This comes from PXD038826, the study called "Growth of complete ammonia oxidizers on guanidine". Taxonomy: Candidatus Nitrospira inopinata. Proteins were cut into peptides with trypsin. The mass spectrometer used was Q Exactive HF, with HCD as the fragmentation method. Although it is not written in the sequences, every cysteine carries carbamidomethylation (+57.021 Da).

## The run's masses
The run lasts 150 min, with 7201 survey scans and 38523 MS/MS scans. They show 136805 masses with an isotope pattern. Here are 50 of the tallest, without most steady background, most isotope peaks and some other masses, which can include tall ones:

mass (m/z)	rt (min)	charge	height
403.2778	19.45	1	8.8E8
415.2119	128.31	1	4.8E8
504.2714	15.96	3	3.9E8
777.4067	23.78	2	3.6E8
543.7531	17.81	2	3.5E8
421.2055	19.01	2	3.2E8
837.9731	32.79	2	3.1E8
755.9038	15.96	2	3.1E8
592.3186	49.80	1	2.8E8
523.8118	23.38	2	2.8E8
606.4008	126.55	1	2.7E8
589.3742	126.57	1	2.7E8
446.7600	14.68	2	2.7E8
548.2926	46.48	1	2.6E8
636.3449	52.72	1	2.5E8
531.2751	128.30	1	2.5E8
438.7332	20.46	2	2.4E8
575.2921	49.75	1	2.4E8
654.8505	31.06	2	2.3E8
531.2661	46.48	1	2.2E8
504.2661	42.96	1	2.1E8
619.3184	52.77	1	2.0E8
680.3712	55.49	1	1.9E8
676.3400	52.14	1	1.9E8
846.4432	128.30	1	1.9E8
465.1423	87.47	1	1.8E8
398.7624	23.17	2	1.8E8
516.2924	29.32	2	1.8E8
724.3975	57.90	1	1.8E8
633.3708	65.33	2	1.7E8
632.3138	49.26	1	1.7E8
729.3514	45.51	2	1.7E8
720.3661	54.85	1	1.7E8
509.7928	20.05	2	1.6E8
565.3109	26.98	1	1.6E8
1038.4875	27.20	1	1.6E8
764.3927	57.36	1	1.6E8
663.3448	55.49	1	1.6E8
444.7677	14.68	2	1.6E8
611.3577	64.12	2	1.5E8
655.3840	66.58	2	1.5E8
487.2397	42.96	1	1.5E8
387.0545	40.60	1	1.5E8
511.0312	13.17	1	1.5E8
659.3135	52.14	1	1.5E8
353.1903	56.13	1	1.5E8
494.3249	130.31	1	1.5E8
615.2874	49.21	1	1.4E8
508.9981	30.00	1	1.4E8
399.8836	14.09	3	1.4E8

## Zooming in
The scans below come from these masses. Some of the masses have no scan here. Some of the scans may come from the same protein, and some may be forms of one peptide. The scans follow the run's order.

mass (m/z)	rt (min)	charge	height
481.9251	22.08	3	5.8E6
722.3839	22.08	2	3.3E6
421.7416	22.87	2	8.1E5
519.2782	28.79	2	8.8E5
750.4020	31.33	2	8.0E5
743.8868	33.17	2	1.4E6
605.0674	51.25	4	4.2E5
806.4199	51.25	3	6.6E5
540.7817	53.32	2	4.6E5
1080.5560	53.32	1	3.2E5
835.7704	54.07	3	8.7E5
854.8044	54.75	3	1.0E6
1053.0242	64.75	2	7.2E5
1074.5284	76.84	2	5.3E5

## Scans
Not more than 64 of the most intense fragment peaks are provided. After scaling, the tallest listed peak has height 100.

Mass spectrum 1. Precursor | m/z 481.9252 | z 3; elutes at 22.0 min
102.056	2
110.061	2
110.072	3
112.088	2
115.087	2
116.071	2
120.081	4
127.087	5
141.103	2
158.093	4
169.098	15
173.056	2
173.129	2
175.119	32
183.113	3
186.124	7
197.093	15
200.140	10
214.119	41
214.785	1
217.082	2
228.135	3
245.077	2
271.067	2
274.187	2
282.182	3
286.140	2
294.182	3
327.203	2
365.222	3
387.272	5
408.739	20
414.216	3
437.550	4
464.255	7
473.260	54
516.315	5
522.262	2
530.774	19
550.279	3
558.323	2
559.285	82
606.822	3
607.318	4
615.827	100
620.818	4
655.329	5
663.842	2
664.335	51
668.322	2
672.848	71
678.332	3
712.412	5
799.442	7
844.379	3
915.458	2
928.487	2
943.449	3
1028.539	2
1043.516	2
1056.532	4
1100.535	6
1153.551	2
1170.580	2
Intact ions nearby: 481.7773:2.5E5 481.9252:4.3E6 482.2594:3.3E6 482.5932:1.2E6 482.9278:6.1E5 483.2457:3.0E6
Assignment: VNLGDESGRELVR [very strong]
Matched peaks:
102.056	2	imm E
110.061	2	unassigned
110.072	3	unassigned
112.088	2	imm R-NH3
115.087	2	unassigned
116.071	2	unassigned
120.081	4	unassigned
127.087	5	unassigned
141.103	2	unassigned
158.093	4	y1-NH3
169.098	15	unassigned
173.056	2	internal GD
173.129	2	unassigned
175.119	32	y1
183.113	3	unassigned
186.124	7	a2
197.093	15	b2-NH3
200.140	10	internal NL-CO
214.119	41	b2
214.785	1	unassigned
217.082	2	internal ES
228.135	3	internal NL
245.077	2	internal DE
271.067	2	unassigned
274.187	2	y2
282.182	3	unassigned
286.140	2	internal LGD
294.182	3	unassigned
327.203	2	b3
365.222	3	y6++
387.272	5	y3
408.739	20	y7++
414.216	3	unassigned
437.550	4	unassigned
464.255	7	y8-H2O++
473.260	54	y8++
516.315	5	y4
522.262	2	y9-NH3++
530.774	19	y9++
550.279	3	y10-H2O++
558.323	2	unassigned
559.285	82	y10++
606.822	3	y11-H2O++
607.318	4	y11-NH3++
615.827	100	y11++
620.818	4	unassigned
655.329	5	unassigned
663.842	2	y12-H2O++
664.335	51	y12-NH3++
668.322	2	unassigned
672.848	71	y12++
678.332	3	unassigned
712.412	5	y6-NH3
799.442	7	y7-NH3
844.379	3	unassigned
915.458	2	unassigned
928.487	2	y8-NH3
943.449	3	unassigned
1028.539	2	unassigned
1043.516	2	y9-NH3
1056.532	4	unassigned
1100.535	6	y10-NH3
1153.551	2	b11-NH3
1170.580	2	b11

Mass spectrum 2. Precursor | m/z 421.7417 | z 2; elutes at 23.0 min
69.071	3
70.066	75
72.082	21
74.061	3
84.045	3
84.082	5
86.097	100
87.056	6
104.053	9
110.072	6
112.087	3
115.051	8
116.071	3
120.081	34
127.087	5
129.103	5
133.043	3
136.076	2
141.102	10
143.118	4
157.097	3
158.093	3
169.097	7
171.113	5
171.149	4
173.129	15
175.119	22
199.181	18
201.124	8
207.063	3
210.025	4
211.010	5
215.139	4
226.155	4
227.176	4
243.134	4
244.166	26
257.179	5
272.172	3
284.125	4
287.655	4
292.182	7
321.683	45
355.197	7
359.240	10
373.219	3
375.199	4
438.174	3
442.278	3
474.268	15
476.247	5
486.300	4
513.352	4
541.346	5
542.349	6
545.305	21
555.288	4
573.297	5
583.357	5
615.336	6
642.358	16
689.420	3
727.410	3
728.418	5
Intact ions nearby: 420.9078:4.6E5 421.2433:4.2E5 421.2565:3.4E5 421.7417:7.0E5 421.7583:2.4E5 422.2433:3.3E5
Assignment: LSPADIAR [very strong]
Matched peaks:
69.071	3	unassigned
70.066	75	imm P
72.082	21	unassigned
74.061	3	unassigned
84.045	3	unassigned
84.082	5	unassigned
86.097	100	imm L/I
87.056	6	unassigned
104.053	9	unassigned
110.072	6	unassigned
112.087	3	imm R-NH3
115.051	8	unassigned
116.071	3	unassigned
120.081	34	unassigned
127.087	5	unassigned
129.103	5	unassigned
133.043	3	unassigned
136.076	2	unassigned
141.102	10	internal PA-CO
143.118	4	unassigned
157.097	3	unassigned
158.093	3	y1-NH3
169.097	7	internal PA
171.113	5	unassigned
171.149	4	unassigned
173.129	15	a2
175.119	22	y1
199.181	18	unassigned
201.124	8	b2
207.063	3	unassigned
210.025	4	unassigned
211.010	5	unassigned
215.139	4	unassigned
226.155	4	unassigned
227.176	4	unassigned
243.134	4	unassigned
244.166	26	unassigned
257.179	5	unassigned
272.172	3	unassigned
284.125	4	internal PAD
287.655	4	unassigned
292.182	7	unassigned
321.683	45	y6++
355.197	7	unassigned
359.240	10	y3
373.219	3	unassigned
375.199	4	unassigned
438.174	3	unassigned
442.278	3	unassigned
474.268	15	y4
476.247	5	unassigned
486.300	4	unassigned
513.352	4	unassigned
541.346	5	unassigned
542.349	6	unassigned
545.305	21	y5
555.288	4	unassigned
573.297	5	unassigned
583.357	5	unassigned
615.336	6	unassigned
642.358	16	y6
689.420	3	unassigned
727.410	3	unassigned
728.418	5	unassigned
Looks chimeric with: TLRAVFPTAER/3 at m/z 420.91, with b2 215.139, y3 375.199, b4 442.278, y4 476.247, b5 541.346, y5 573.297

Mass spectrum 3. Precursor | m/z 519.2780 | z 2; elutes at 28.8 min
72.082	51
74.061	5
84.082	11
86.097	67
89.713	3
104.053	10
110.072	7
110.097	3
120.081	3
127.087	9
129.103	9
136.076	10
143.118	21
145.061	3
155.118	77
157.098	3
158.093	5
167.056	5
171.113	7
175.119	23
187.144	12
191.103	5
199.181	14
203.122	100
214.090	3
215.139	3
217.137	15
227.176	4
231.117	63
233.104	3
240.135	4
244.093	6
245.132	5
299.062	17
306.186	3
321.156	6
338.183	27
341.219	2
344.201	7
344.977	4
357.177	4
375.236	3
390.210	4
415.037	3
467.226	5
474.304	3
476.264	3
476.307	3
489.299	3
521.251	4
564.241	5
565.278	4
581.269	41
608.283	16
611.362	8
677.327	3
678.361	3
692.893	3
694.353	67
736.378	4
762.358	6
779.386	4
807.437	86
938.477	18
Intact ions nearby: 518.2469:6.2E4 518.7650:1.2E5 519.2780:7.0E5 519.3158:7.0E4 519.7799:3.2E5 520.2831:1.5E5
Assignment: VMIINEYR [very strong]
Matched peaks:
72.082	51	imm V
74.061	5	unassigned
84.082	11	unassigned
86.097	67	imm L/I
89.713	3	unassigned
104.053	10	imm M
110.072	7	unassigned
110.097	3	unassigned
120.081	3	unassigned
127.087	9	unassigned
129.103	9	unassigned
136.076	10	imm Y
143.118	21	unassigned
145.061	3	unassigned
155.118	77	unassigned
157.098	3	unassigned
158.093	5	y1-NH3
167.056	5	unassigned
171.113	7	unassigned
175.119	23	y1
187.144	12	unassigned
191.103	5	unassigned
199.181	14	internal II-CO
203.122	100	a2
214.090	3	unassigned
215.139	3	unassigned
217.137	15	internal MI-CO
227.176	4	internal II
231.117	63	b2
233.104	3	unassigned
240.135	4	unassigned
244.093	6	internal NE
245.132	5	internal MI
299.062	17	unassigned
306.186	3	unassigned
321.156	6	y2-NH3
338.183	27	y2
341.219	2	internal IIN
344.201	7	b3
344.977	4	unassigned
357.177	4	internal INE
375.236	3	unassigned
390.210	4	unassigned
415.037	3	unassigned
467.226	5	y3
474.304	3	unassigned
476.264	3	unassigned
476.307	3	unassigned
489.299	3	unassigned
521.251	4	unassigned
564.241	5	y4-NH3
565.278	4	unassigned
581.269	41	y4
608.283	16	unassigned
611.362	8	unassigned
677.327	3	y5-NH3
678.361	3	unassigned
692.893	3	unassigned
694.353	67	y5
736.378	4	unassigned
762.358	6	unassigned
779.386	4	unassigned
807.437	86	y6
938.477	18	y7

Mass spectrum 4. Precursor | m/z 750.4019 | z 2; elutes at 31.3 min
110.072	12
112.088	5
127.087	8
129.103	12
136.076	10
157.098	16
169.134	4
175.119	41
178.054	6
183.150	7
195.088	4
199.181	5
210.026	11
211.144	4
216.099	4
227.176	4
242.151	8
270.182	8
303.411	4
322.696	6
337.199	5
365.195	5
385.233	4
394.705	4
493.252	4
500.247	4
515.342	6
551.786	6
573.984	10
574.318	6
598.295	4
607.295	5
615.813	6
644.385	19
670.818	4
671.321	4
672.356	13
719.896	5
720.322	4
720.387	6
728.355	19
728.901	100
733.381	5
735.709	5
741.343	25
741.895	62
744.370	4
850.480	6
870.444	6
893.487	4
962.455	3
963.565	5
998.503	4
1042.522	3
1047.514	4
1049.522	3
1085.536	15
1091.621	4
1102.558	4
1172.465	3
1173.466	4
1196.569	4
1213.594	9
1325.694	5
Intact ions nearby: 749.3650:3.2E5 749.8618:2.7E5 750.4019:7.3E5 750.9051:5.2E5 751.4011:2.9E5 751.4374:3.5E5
Assignment: [Carbamyl]-LIQSQQDEIARR [strong]
Matched peaks:
110.072	12	unassigned
112.088	5	imm R-NH3
127.087	8	unassigned
129.103	12	a1
136.076	10	unassigned
157.098	16	b1
169.134	4	unassigned
175.119	41	y1
178.054	6	unassigned
183.150	7	unassigned
195.088	4	unassigned
199.181	5	unassigned
210.026	11	unassigned
211.144	4	unassigned
216.099	4	unassigned
227.176	4	unassigned
242.151	8	unassigned
270.182	8	b2
303.411	4	unassigned
322.696	6	unassigned
337.199	5	unassigned
365.195	5	unassigned
385.233	4	y3-NH3
394.705	4	unassigned
493.252	4	unassigned
500.247	4	unassigned
515.342	6	y4
551.786	6	y9++
573.984	10	unassigned
574.318	6	unassigned
598.295	4	unassigned
607.295	5	y10-NH3++
615.813	6	y10++
644.385	19	y5
670.818	4	unassigned
671.321	4	unassigned
672.356	13	y11++
719.896	5	unassigned
720.322	4	unassigned
720.387	6	unassigned
728.355	19	unassigned
728.901	100	unassigned
733.381	5	unassigned
735.709	5	unassigned
741.343	25	unassigned
741.895	62	precursor-NH3++
744.370	4	unassigned
850.480	6	unassigned
870.444	6	y7-NH3
893.487	4	unassigned
962.455	3	unassigned
963.565	5	unassigned
998.503	4	y8-NH3
1042.522	3	unassigned
1047.514	4	unassigned
1049.522	3	unassigned
1085.536	15	y9-NH3
1091.621	4	unassigned
1102.558	4	y9
1172.465	3	unassigned
1173.466	4	unassigned
1196.569	4	unassigned
1213.594	9	y10-NH3
1325.694	5	b11

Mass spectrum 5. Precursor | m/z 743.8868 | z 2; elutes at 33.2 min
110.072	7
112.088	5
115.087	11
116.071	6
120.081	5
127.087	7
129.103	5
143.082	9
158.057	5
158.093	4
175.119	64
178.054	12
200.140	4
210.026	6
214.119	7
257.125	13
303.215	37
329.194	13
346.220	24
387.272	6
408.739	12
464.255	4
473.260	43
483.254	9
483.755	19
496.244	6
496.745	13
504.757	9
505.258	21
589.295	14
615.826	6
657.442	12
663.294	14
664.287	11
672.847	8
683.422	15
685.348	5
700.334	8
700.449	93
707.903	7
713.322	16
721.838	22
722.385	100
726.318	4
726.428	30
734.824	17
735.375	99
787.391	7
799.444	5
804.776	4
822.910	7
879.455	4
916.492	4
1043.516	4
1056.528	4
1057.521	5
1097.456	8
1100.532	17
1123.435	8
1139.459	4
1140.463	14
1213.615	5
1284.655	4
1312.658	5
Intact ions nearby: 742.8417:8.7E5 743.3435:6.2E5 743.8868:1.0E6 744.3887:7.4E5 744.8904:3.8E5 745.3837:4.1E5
Relative to scan 1, this peptide measures about 43.01 Da heavier. Shared peaks include scan 1's y1, y3, y7++, y8++, y11++ and y12++. Moved by the same mass: scan 1's b2 to 257.125.
Assignment: [Carbamyl]-VNLGDESGRELVR [strong]
Matched peaks:
110.072	7	unassigned
112.088	5	imm R-NH3
115.087	11	a1
116.071	6	unassigned
120.081	5	unassigned
127.087	7	unassigned
129.103	5	unassigned
143.082	9	b1
158.057	5	unassigned
158.093	4	y1-NH3
175.119	64	y1
178.054	12	unassigned
200.140	4	unassigned
210.026	6	unassigned
214.119	7	unassigned
257.125	13	b2
303.215	37	unassigned
329.194	13	unassigned
346.220	24	unassigned
387.272	6	y3
408.739	12	y7++
464.255	4	y8-H2O++
473.260	43	y8++
483.254	9	unassigned
483.755	19	unassigned
496.244	6	unassigned
496.745	13	unassigned
504.757	9	unassigned
505.258	21	unassigned
589.295	14	unassigned
615.826	6	y11++
657.442	12	unassigned
663.294	14	unassigned
664.287	11	unassigned
672.847	8	y12++
683.422	15	unassigned
685.348	5	unassigned
700.334	8	unassigned
700.449	93	unassigned
707.903	7	unassigned
713.322	16	unassigned
721.838	22	unassigned
722.385	100	unassigned
726.318	4	unassigned
726.428	30	unassigned
734.824	17	unassigned
735.375	99	precursor-NH3++
787.391	7	unassigned
799.444	5	y7-NH3
804.776	4	unassigned
822.910	7	unassigned
879.455	4	unassigned
916.492	4	unassigned
1043.516	4	y9-NH3
1056.528	4	unassigned
1057.521	5	unassigned
1097.456	8	unassigned
1100.532	17	y10-NH3
1123.435	8	unassigned
1139.459	4	unassigned
1140.463	14	unassigned
1213.615	5	y11-NH3
1284.655	4	a12
1312.658	5	b12

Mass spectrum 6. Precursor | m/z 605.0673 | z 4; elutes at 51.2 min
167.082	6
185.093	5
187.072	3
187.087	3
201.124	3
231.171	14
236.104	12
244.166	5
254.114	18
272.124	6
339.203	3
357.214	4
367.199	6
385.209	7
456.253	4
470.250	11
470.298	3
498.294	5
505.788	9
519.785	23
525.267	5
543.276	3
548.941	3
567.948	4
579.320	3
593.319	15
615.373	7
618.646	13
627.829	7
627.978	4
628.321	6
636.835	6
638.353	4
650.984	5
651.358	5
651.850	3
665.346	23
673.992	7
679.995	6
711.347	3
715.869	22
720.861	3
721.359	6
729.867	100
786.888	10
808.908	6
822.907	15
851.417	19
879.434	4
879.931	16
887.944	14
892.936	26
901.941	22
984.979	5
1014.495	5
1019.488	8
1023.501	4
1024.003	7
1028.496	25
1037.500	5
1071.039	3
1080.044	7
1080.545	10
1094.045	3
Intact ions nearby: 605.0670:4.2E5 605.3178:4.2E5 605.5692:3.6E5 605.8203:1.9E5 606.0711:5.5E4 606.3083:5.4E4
Assignment: RRHPASSFVFSGEWGTPSSLLV [very strong]
Matched peaks:
167.082	6	internal PS-H2O
185.093	5	internal PS
187.072	3	internal GE
187.087	3	unassigned
201.124	3	internal SL
231.171	14	y2
236.104	12	unassigned
244.166	5	unassigned
254.114	18	internal PSS-H2O
272.124	6	internal PSS
339.203	3	unassigned
357.214	4	unassigned
367.199	6	unassigned
385.209	7	internal PSSL
456.253	4	unassigned
470.250	11	b8++
470.298	3	unassigned
498.294	5	internal PSSLL
505.788	9	unassigned
519.785	23	b9++
525.267	5	unassigned
543.276	3	unassigned
548.941	3	b14+++
567.948	4	b15+++
579.320	3	unassigned
593.319	15	b10++
615.373	7	y6
618.646	13	unassigned
627.829	7	b11-H2O++
627.978	4	unassigned
628.321	6	b11-NH3++
636.835	6	b11++
638.353	4	unassigned
650.984	5	unassigned
651.358	5	unassigned
651.850	3	unassigned
665.346	23	b12++
673.992	7	unassigned
679.995	6	unassigned
711.347	3	unassigned
715.869	22	unassigned
720.861	3	b13-H2O++
721.359	6	b13-NH3++
729.867	100	b13++
786.888	10	unassigned
808.908	6	unassigned
822.907	15	b14++
851.417	19	b15++
879.434	4	unassigned
879.931	16	unassigned
887.944	14	unassigned
892.936	26	b16-H2O++
901.941	22	b16++
984.979	5	b18-H2O++
1014.495	5	unassigned
1019.488	8	unassigned
1023.501	4	unassigned
1024.003	7	unassigned
1028.496	25	b19-H2O++
1037.500	5	b19++
1071.039	3	unassigned
1080.044	7	unassigned
1080.545	10	unassigned
1094.045	3	b20++

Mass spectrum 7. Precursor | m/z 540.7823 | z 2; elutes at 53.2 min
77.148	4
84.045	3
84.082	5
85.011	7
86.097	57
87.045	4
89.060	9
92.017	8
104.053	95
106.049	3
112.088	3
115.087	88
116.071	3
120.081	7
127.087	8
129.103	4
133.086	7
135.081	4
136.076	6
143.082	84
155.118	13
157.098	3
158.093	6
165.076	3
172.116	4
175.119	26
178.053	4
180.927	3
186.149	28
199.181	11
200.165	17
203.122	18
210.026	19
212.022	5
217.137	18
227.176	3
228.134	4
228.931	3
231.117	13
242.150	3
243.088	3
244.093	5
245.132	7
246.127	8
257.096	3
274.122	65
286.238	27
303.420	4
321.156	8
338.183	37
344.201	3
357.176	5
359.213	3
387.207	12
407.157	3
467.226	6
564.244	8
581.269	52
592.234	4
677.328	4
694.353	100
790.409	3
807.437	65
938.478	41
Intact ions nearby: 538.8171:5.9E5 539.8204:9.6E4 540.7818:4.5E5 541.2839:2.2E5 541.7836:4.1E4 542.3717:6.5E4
Relative to scan 3, the neutral mass is about 43.01 Da heavier. Recurring here: that scan's y1, y2, y3, y4, y5, y6 and y7. Shifted by that mass: that scan's b2 to 274.122, b3 to 387.207.
Assignment: [Carbamyl]-VMIINEYR [strong]
Matched peaks:
77.148	4	unassigned
84.045	3	imm E-H2O
84.082	5	unassigned
85.011	7	unassigned
86.097	57	imm L/I
87.045	4	unassigned
89.060	9	unassigned
92.017	8	unassigned
104.053	95	imm M
106.049	3	unassigned
112.088	3	imm R-NH3
115.087	88	a1
116.071	3	unassigned
120.081	7	unassigned
127.087	8	unassigned
129.103	4	unassigned
133.086	7	unassigned
135.081	4	unassigned
136.076	6	imm Y
143.082	84	b1
155.118	13	unassigned
157.098	3	unassigned
158.093	6	y1-NH3
165.076	3	unassigned
172.116	4	unassigned
175.119	26	y1
178.053	4	unassigned
180.927	3	unassigned
186.149	28	unassigned
199.181	11	internal II-CO
200.165	17	unassigned
203.122	18	unassigned
210.026	19	unassigned
212.022	5	unassigned
217.137	18	internal MI-CO
227.176	3	internal II
228.134	4	internal IN
228.931	3	unassigned
231.117	13	unassigned
242.150	3	unassigned
243.088	3	unassigned
244.093	5	internal NE
245.132	7	internal MI
246.127	8	a2
257.096	3	unassigned
274.122	65	b2
286.238	27	unassigned
303.420	4	unassigned
321.156	8	y2-NH3
338.183	37	y2
344.201	3	unassigned
357.176	5	internal INE
359.213	3	a3
387.207	12	b3
407.157	3	internal NEY
467.226	6	y3
564.244	8	y4-NH3
581.269	52	y4
592.234	4	unassigned
677.328	4	y5-NH3
694.353	100	y5
790.409	3	y6-NH3
807.437	65	y6
938.478	41	y7

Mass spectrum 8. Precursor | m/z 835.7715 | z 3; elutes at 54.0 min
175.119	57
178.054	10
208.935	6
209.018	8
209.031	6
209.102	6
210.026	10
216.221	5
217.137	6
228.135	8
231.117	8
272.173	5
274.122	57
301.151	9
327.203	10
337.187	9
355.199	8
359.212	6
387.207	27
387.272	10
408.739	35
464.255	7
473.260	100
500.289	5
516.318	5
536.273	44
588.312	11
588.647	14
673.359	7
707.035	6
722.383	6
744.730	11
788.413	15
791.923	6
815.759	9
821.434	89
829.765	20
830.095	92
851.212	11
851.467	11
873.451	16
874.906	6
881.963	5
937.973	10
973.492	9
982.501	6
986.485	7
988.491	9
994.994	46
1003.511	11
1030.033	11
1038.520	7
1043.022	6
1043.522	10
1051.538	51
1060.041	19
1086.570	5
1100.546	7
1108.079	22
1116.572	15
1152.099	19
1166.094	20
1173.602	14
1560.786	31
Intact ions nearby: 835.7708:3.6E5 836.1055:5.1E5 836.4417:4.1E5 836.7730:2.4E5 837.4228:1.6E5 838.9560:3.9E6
Against scan 5, the neutral mass is about 1018.53 Da heavier. The peaks in common include scan 5's y1, y3, y7++ and y8++.
Assignment: [Carbamyl]-VMIINEYRVNLGDESGRELVR [moderate]
Matched peaks:
175.119	57	y1
178.054	10	unassigned
208.935	6	unassigned
209.018	8	unassigned
209.031	6	unassigned
209.102	6	unassigned
210.026	10	unassigned
216.221	5	unassigned
217.137	6	unassigned
228.135	8	internal IN
231.117	8	unassigned
272.173	5	unassigned
274.122	57	b2
301.151	9	unassigned
327.203	10	internal VNL
337.187	9	unassigned
355.199	8	unassigned
359.212	6	a3
387.207	27	b3
387.272	10	y3
408.739	35	y7++
464.255	7	y8-H2O++
473.260	100	y8++
500.289	5	b4
516.318	5	y4
536.273	44	unassigned
588.312	11	unassigned
588.647	14	unassigned
673.359	7	unassigned
707.035	6	y18+++
722.383	6	y13++
744.730	11	y19+++
788.413	15	y20+++
791.923	6	y14-NH3++
815.759	9	unassigned
821.434	89	unassigned
829.765	20	precursor-H2O+++
830.095	92	precursor-NH3+++
851.212	11	unassigned
851.467	11	unassigned
873.451	16	y15-NH3++
874.906	6	unassigned
881.963	5	y15++
937.973	10	y16-NH3++
973.492	9	unassigned
982.501	6	unassigned
986.485	7	b17-H2O++
988.491	9	unassigned
994.994	46	y17-NH3++
1003.511	11	y17++
1030.033	11	unassigned
1038.520	7	unassigned
1043.022	6	unassigned
1043.522	10	y9-NH3
1051.538	51	y18-NH3++
1060.041	19	y18++
1086.570	5	unassigned
1100.546	7	y10-NH3
1108.079	22	y19-NH3++
1116.572	15	unassigned
1152.099	19	unassigned
1166.094	20	b20++
1173.602	14	y20-NH3++
1560.786	31	b13

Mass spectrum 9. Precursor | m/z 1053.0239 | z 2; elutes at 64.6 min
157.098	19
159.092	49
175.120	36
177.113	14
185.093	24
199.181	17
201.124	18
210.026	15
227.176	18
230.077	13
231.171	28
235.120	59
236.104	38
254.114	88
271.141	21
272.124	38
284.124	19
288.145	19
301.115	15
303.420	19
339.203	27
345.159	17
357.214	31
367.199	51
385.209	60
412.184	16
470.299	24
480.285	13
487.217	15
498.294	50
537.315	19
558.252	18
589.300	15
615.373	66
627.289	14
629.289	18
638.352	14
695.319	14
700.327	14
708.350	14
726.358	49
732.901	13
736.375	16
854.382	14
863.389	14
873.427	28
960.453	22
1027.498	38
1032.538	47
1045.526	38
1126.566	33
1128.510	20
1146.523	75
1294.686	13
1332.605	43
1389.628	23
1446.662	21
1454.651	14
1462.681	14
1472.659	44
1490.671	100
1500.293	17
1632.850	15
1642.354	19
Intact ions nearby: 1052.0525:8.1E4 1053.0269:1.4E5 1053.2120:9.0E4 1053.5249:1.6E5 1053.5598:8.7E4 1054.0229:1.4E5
Against scan 6, this peptide measures about 312.21 Da lighter. The peaks in common include that scan's y2 and y6. Moved by the same mass, divided by the ion's charge: scan 6's b15++ to 695.319 (b13++ here).
Assignment: HPASSFVFSGEWGTPSSLLV [very strong]
Matched peaks:
157.098	19	unassigned
159.092	49	imm W
175.120	36	unassigned
177.113	14	unassigned
185.093	24	unassigned
199.181	17	unassigned
201.124	18	unassigned
210.026	15	unassigned
227.176	18	unassigned
230.077	13	unassigned
231.171	28	y2
235.120	59	b2
236.104	38	unassigned
254.114	88	internal PSS-H2O
271.141	21	unassigned
272.124	38	internal PSS
284.124	19	unassigned
288.145	19	b3-H2O
301.115	15	unassigned
303.420	19	unassigned
339.203	27	unassigned
345.159	17	internal WGT
357.214	31	unassigned
367.199	51	unassigned
385.209	60	internal PSSL
412.184	16	unassigned
470.299	24	unassigned
480.285	13	unassigned
487.217	15	unassigned
498.294	50	internal PSSLL
537.315	19	unassigned
558.252	18	unassigned
589.300	15	internal PASSFV
615.373	66	y6
627.289	14	b6
629.289	18	unassigned
638.352	14	unassigned
695.319	14	b13++
700.327	14	unassigned
708.350	14	b7-H2O
726.358	49	b7
732.901	13	unassigned
736.375	16	unassigned
854.382	14	unassigned
863.389	14	unassigned
873.427	28	b8
960.453	22	b9
1027.498	38	unassigned
1032.538	47	unassigned
1045.526	38	unassigned
1126.566	33	unassigned
1128.510	20	b11-H2O
1146.523	75	b11
1294.686	13	unassigned
1332.605	43	b12
1389.628	23	b13
1446.662	21	unassigned
1454.651	14	unassigned
1462.681	14	a14
1472.659	44	b14-H2O
1490.671	100	b14
1500.293	17	unassigned
1632.850	15	unassigned
1642.354	19	unassigned

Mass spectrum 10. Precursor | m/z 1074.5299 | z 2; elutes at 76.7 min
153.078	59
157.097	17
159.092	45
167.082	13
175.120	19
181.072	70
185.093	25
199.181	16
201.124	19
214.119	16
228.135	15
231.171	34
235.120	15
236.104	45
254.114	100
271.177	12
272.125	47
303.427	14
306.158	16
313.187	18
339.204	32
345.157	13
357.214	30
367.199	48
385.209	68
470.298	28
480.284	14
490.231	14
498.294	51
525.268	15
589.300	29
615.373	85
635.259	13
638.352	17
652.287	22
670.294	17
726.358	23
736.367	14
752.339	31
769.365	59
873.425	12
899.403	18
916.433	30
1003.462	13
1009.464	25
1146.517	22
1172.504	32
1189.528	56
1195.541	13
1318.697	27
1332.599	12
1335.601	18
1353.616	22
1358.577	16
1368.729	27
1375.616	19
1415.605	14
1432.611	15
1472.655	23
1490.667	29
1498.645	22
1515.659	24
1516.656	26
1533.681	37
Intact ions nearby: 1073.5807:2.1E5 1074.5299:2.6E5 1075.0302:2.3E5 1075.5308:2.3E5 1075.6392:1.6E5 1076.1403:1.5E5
Relative to scan 9, this peptide measures about 43.01 Da heavier. Shared peaks include scan 9's y2 and y6. Moved by the same mass: scan 9's b6 to 670.294, b7 to 769.365, b8 to 916.433, b9 to 1003.462, b11 to 1189.528.
Assignment: [Carbamyl]-HPASSFVFSGEWGTPSSLLV [moderate]
Matched peaks:
153.078	59	a1
157.097	17	unassigned
159.092	45	imm W
167.082	13	unassigned
175.120	19	unassigned
181.072	70	b1
185.093	25	unassigned
199.181	16	unassigned
201.124	19	unassigned
214.119	16	unassigned
228.135	15	unassigned
231.171	34	y2
235.120	15	unassigned
236.104	45	unassigned
254.114	100	internal PSS-H2O
271.177	12	unassigned
272.125	47	internal PSS
303.427	14	unassigned
306.158	16	unassigned
313.187	18	unassigned
339.204	32	unassigned
345.157	13	internal WGT
357.214	30	unassigned
367.199	48	unassigned
385.209	68	internal PSSL
470.298	28	unassigned
480.284	14	unassigned
490.231	14	internal PASSF
498.294	51	internal PSSLL
525.268	15	unassigned
589.300	29	internal PASSFV
615.373	85	y6
635.259	13	unassigned
638.352	17	unassigned
652.287	22	b6-H2O
670.294	17	b6
726.358	23	unassigned
736.367	14	unassigned
752.339	31	unassigned
769.365	59	b7
873.425	12	unassigned
899.403	18	unassigned
916.433	30	b8
1003.462	13	b9
1009.464	25	unassigned
1146.517	22	unassigned
1172.504	32	unassigned
1189.528	56	b11
1195.541	13	unassigned
1318.697	27	unassigned
1332.599	12	unassigned
1335.601	18	unassigned
1353.616	22	unassigned
1358.577	16	unassigned
1368.729	27	unassigned
1375.616	19	b12
1415.605	14	unassigned
1432.611	15	unassigned
1472.655	23	unassigned
1490.667	29	unassigned
1498.645	22	unassigned
1515.659	24	b14-H2O
1516.656	26	b14-H2O iso1
1533.681	37	b14

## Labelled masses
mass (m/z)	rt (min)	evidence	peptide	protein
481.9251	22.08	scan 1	VNLGDESGRELVR	Putative Fe(2+)-trafficking protein YggX (A0A0S4KYH6)
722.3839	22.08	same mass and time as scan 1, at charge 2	VNLGDESGRELVR	Putative Fe(2+)-trafficking protein YggX (A0A0S4KYH6)
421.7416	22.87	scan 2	LSPADIAR	Putative Phosphoribosyltransferase (A0A0S4KM99)
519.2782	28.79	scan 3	VMIINEYR	Putative Fe(2+)-trafficking protein YggX (A0A0S4KYH6)
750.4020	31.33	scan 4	[Carbamyl]-LIQSQQDEIARR	Putative Phosphoribosyltransferase (A0A0S4KM99)
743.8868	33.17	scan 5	[Carbamyl]-VNLGDESGRELVR	Putative Fe(2+)-trafficking protein YggX (A0A0S4KYH6)
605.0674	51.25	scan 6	RRHPASSFVFSGEWGTPSSLLV	Nitroreductase (A0A0S4KL71)
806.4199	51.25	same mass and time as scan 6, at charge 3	RRHPASSFVFSGEWGTPSSLLV	Nitroreductase (A0A0S4KL71)
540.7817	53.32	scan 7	[Carbamyl]-VMIINEYR	Putative Fe(2+)-trafficking protein YggX (A0A0S4KYH6)
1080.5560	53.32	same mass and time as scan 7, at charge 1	[Carbamyl]-VMIINEYR	Putative Fe(2+)-trafficking protein YggX (A0A0S4KYH6)
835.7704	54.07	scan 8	[Carbamyl]-VMIINEYRVNLGDESGRELVR (uncertain)	Putative Fe(2+)-trafficking protein YggX (A0A0S4KYH6), if the peptide is right
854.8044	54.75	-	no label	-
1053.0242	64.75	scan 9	HPASSFVFSGEWGTPSSLLV	Nitroreductase (A0A0S4KL71)
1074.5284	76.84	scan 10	[Carbamyl]-HPASSFVFSGEWGTPSSLLV (uncertain)	Nitroreductase (A0A0S4KL71), if the peptide is right

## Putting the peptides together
- Scans 1, 3, 5 and 7: 2 peptides of Putative Fe(2+)-trafficking protein YggX (NITINOP_2472, A0A0S4KYH6, Candidatus Nitrospira). These scans cover residues 46-66 of its 93 residues. Scan 8 may belong here too.
- Scans 2 and 4: 2 peptides of Putative Phosphoribosyltransferase (NITINOP_0610, A0A0S4KM99, Candidatus Nitrospira). These scans cover residues 89-108 of its 222 residues.
- Scans 6 and 9: 2 peptides of Nitroreductase (NITINOP_0163, A0A0S4KL71, Candidatus Nitrospira). These scans cover residues 179-200 of its 200 residues. Scan 10 may belong here too.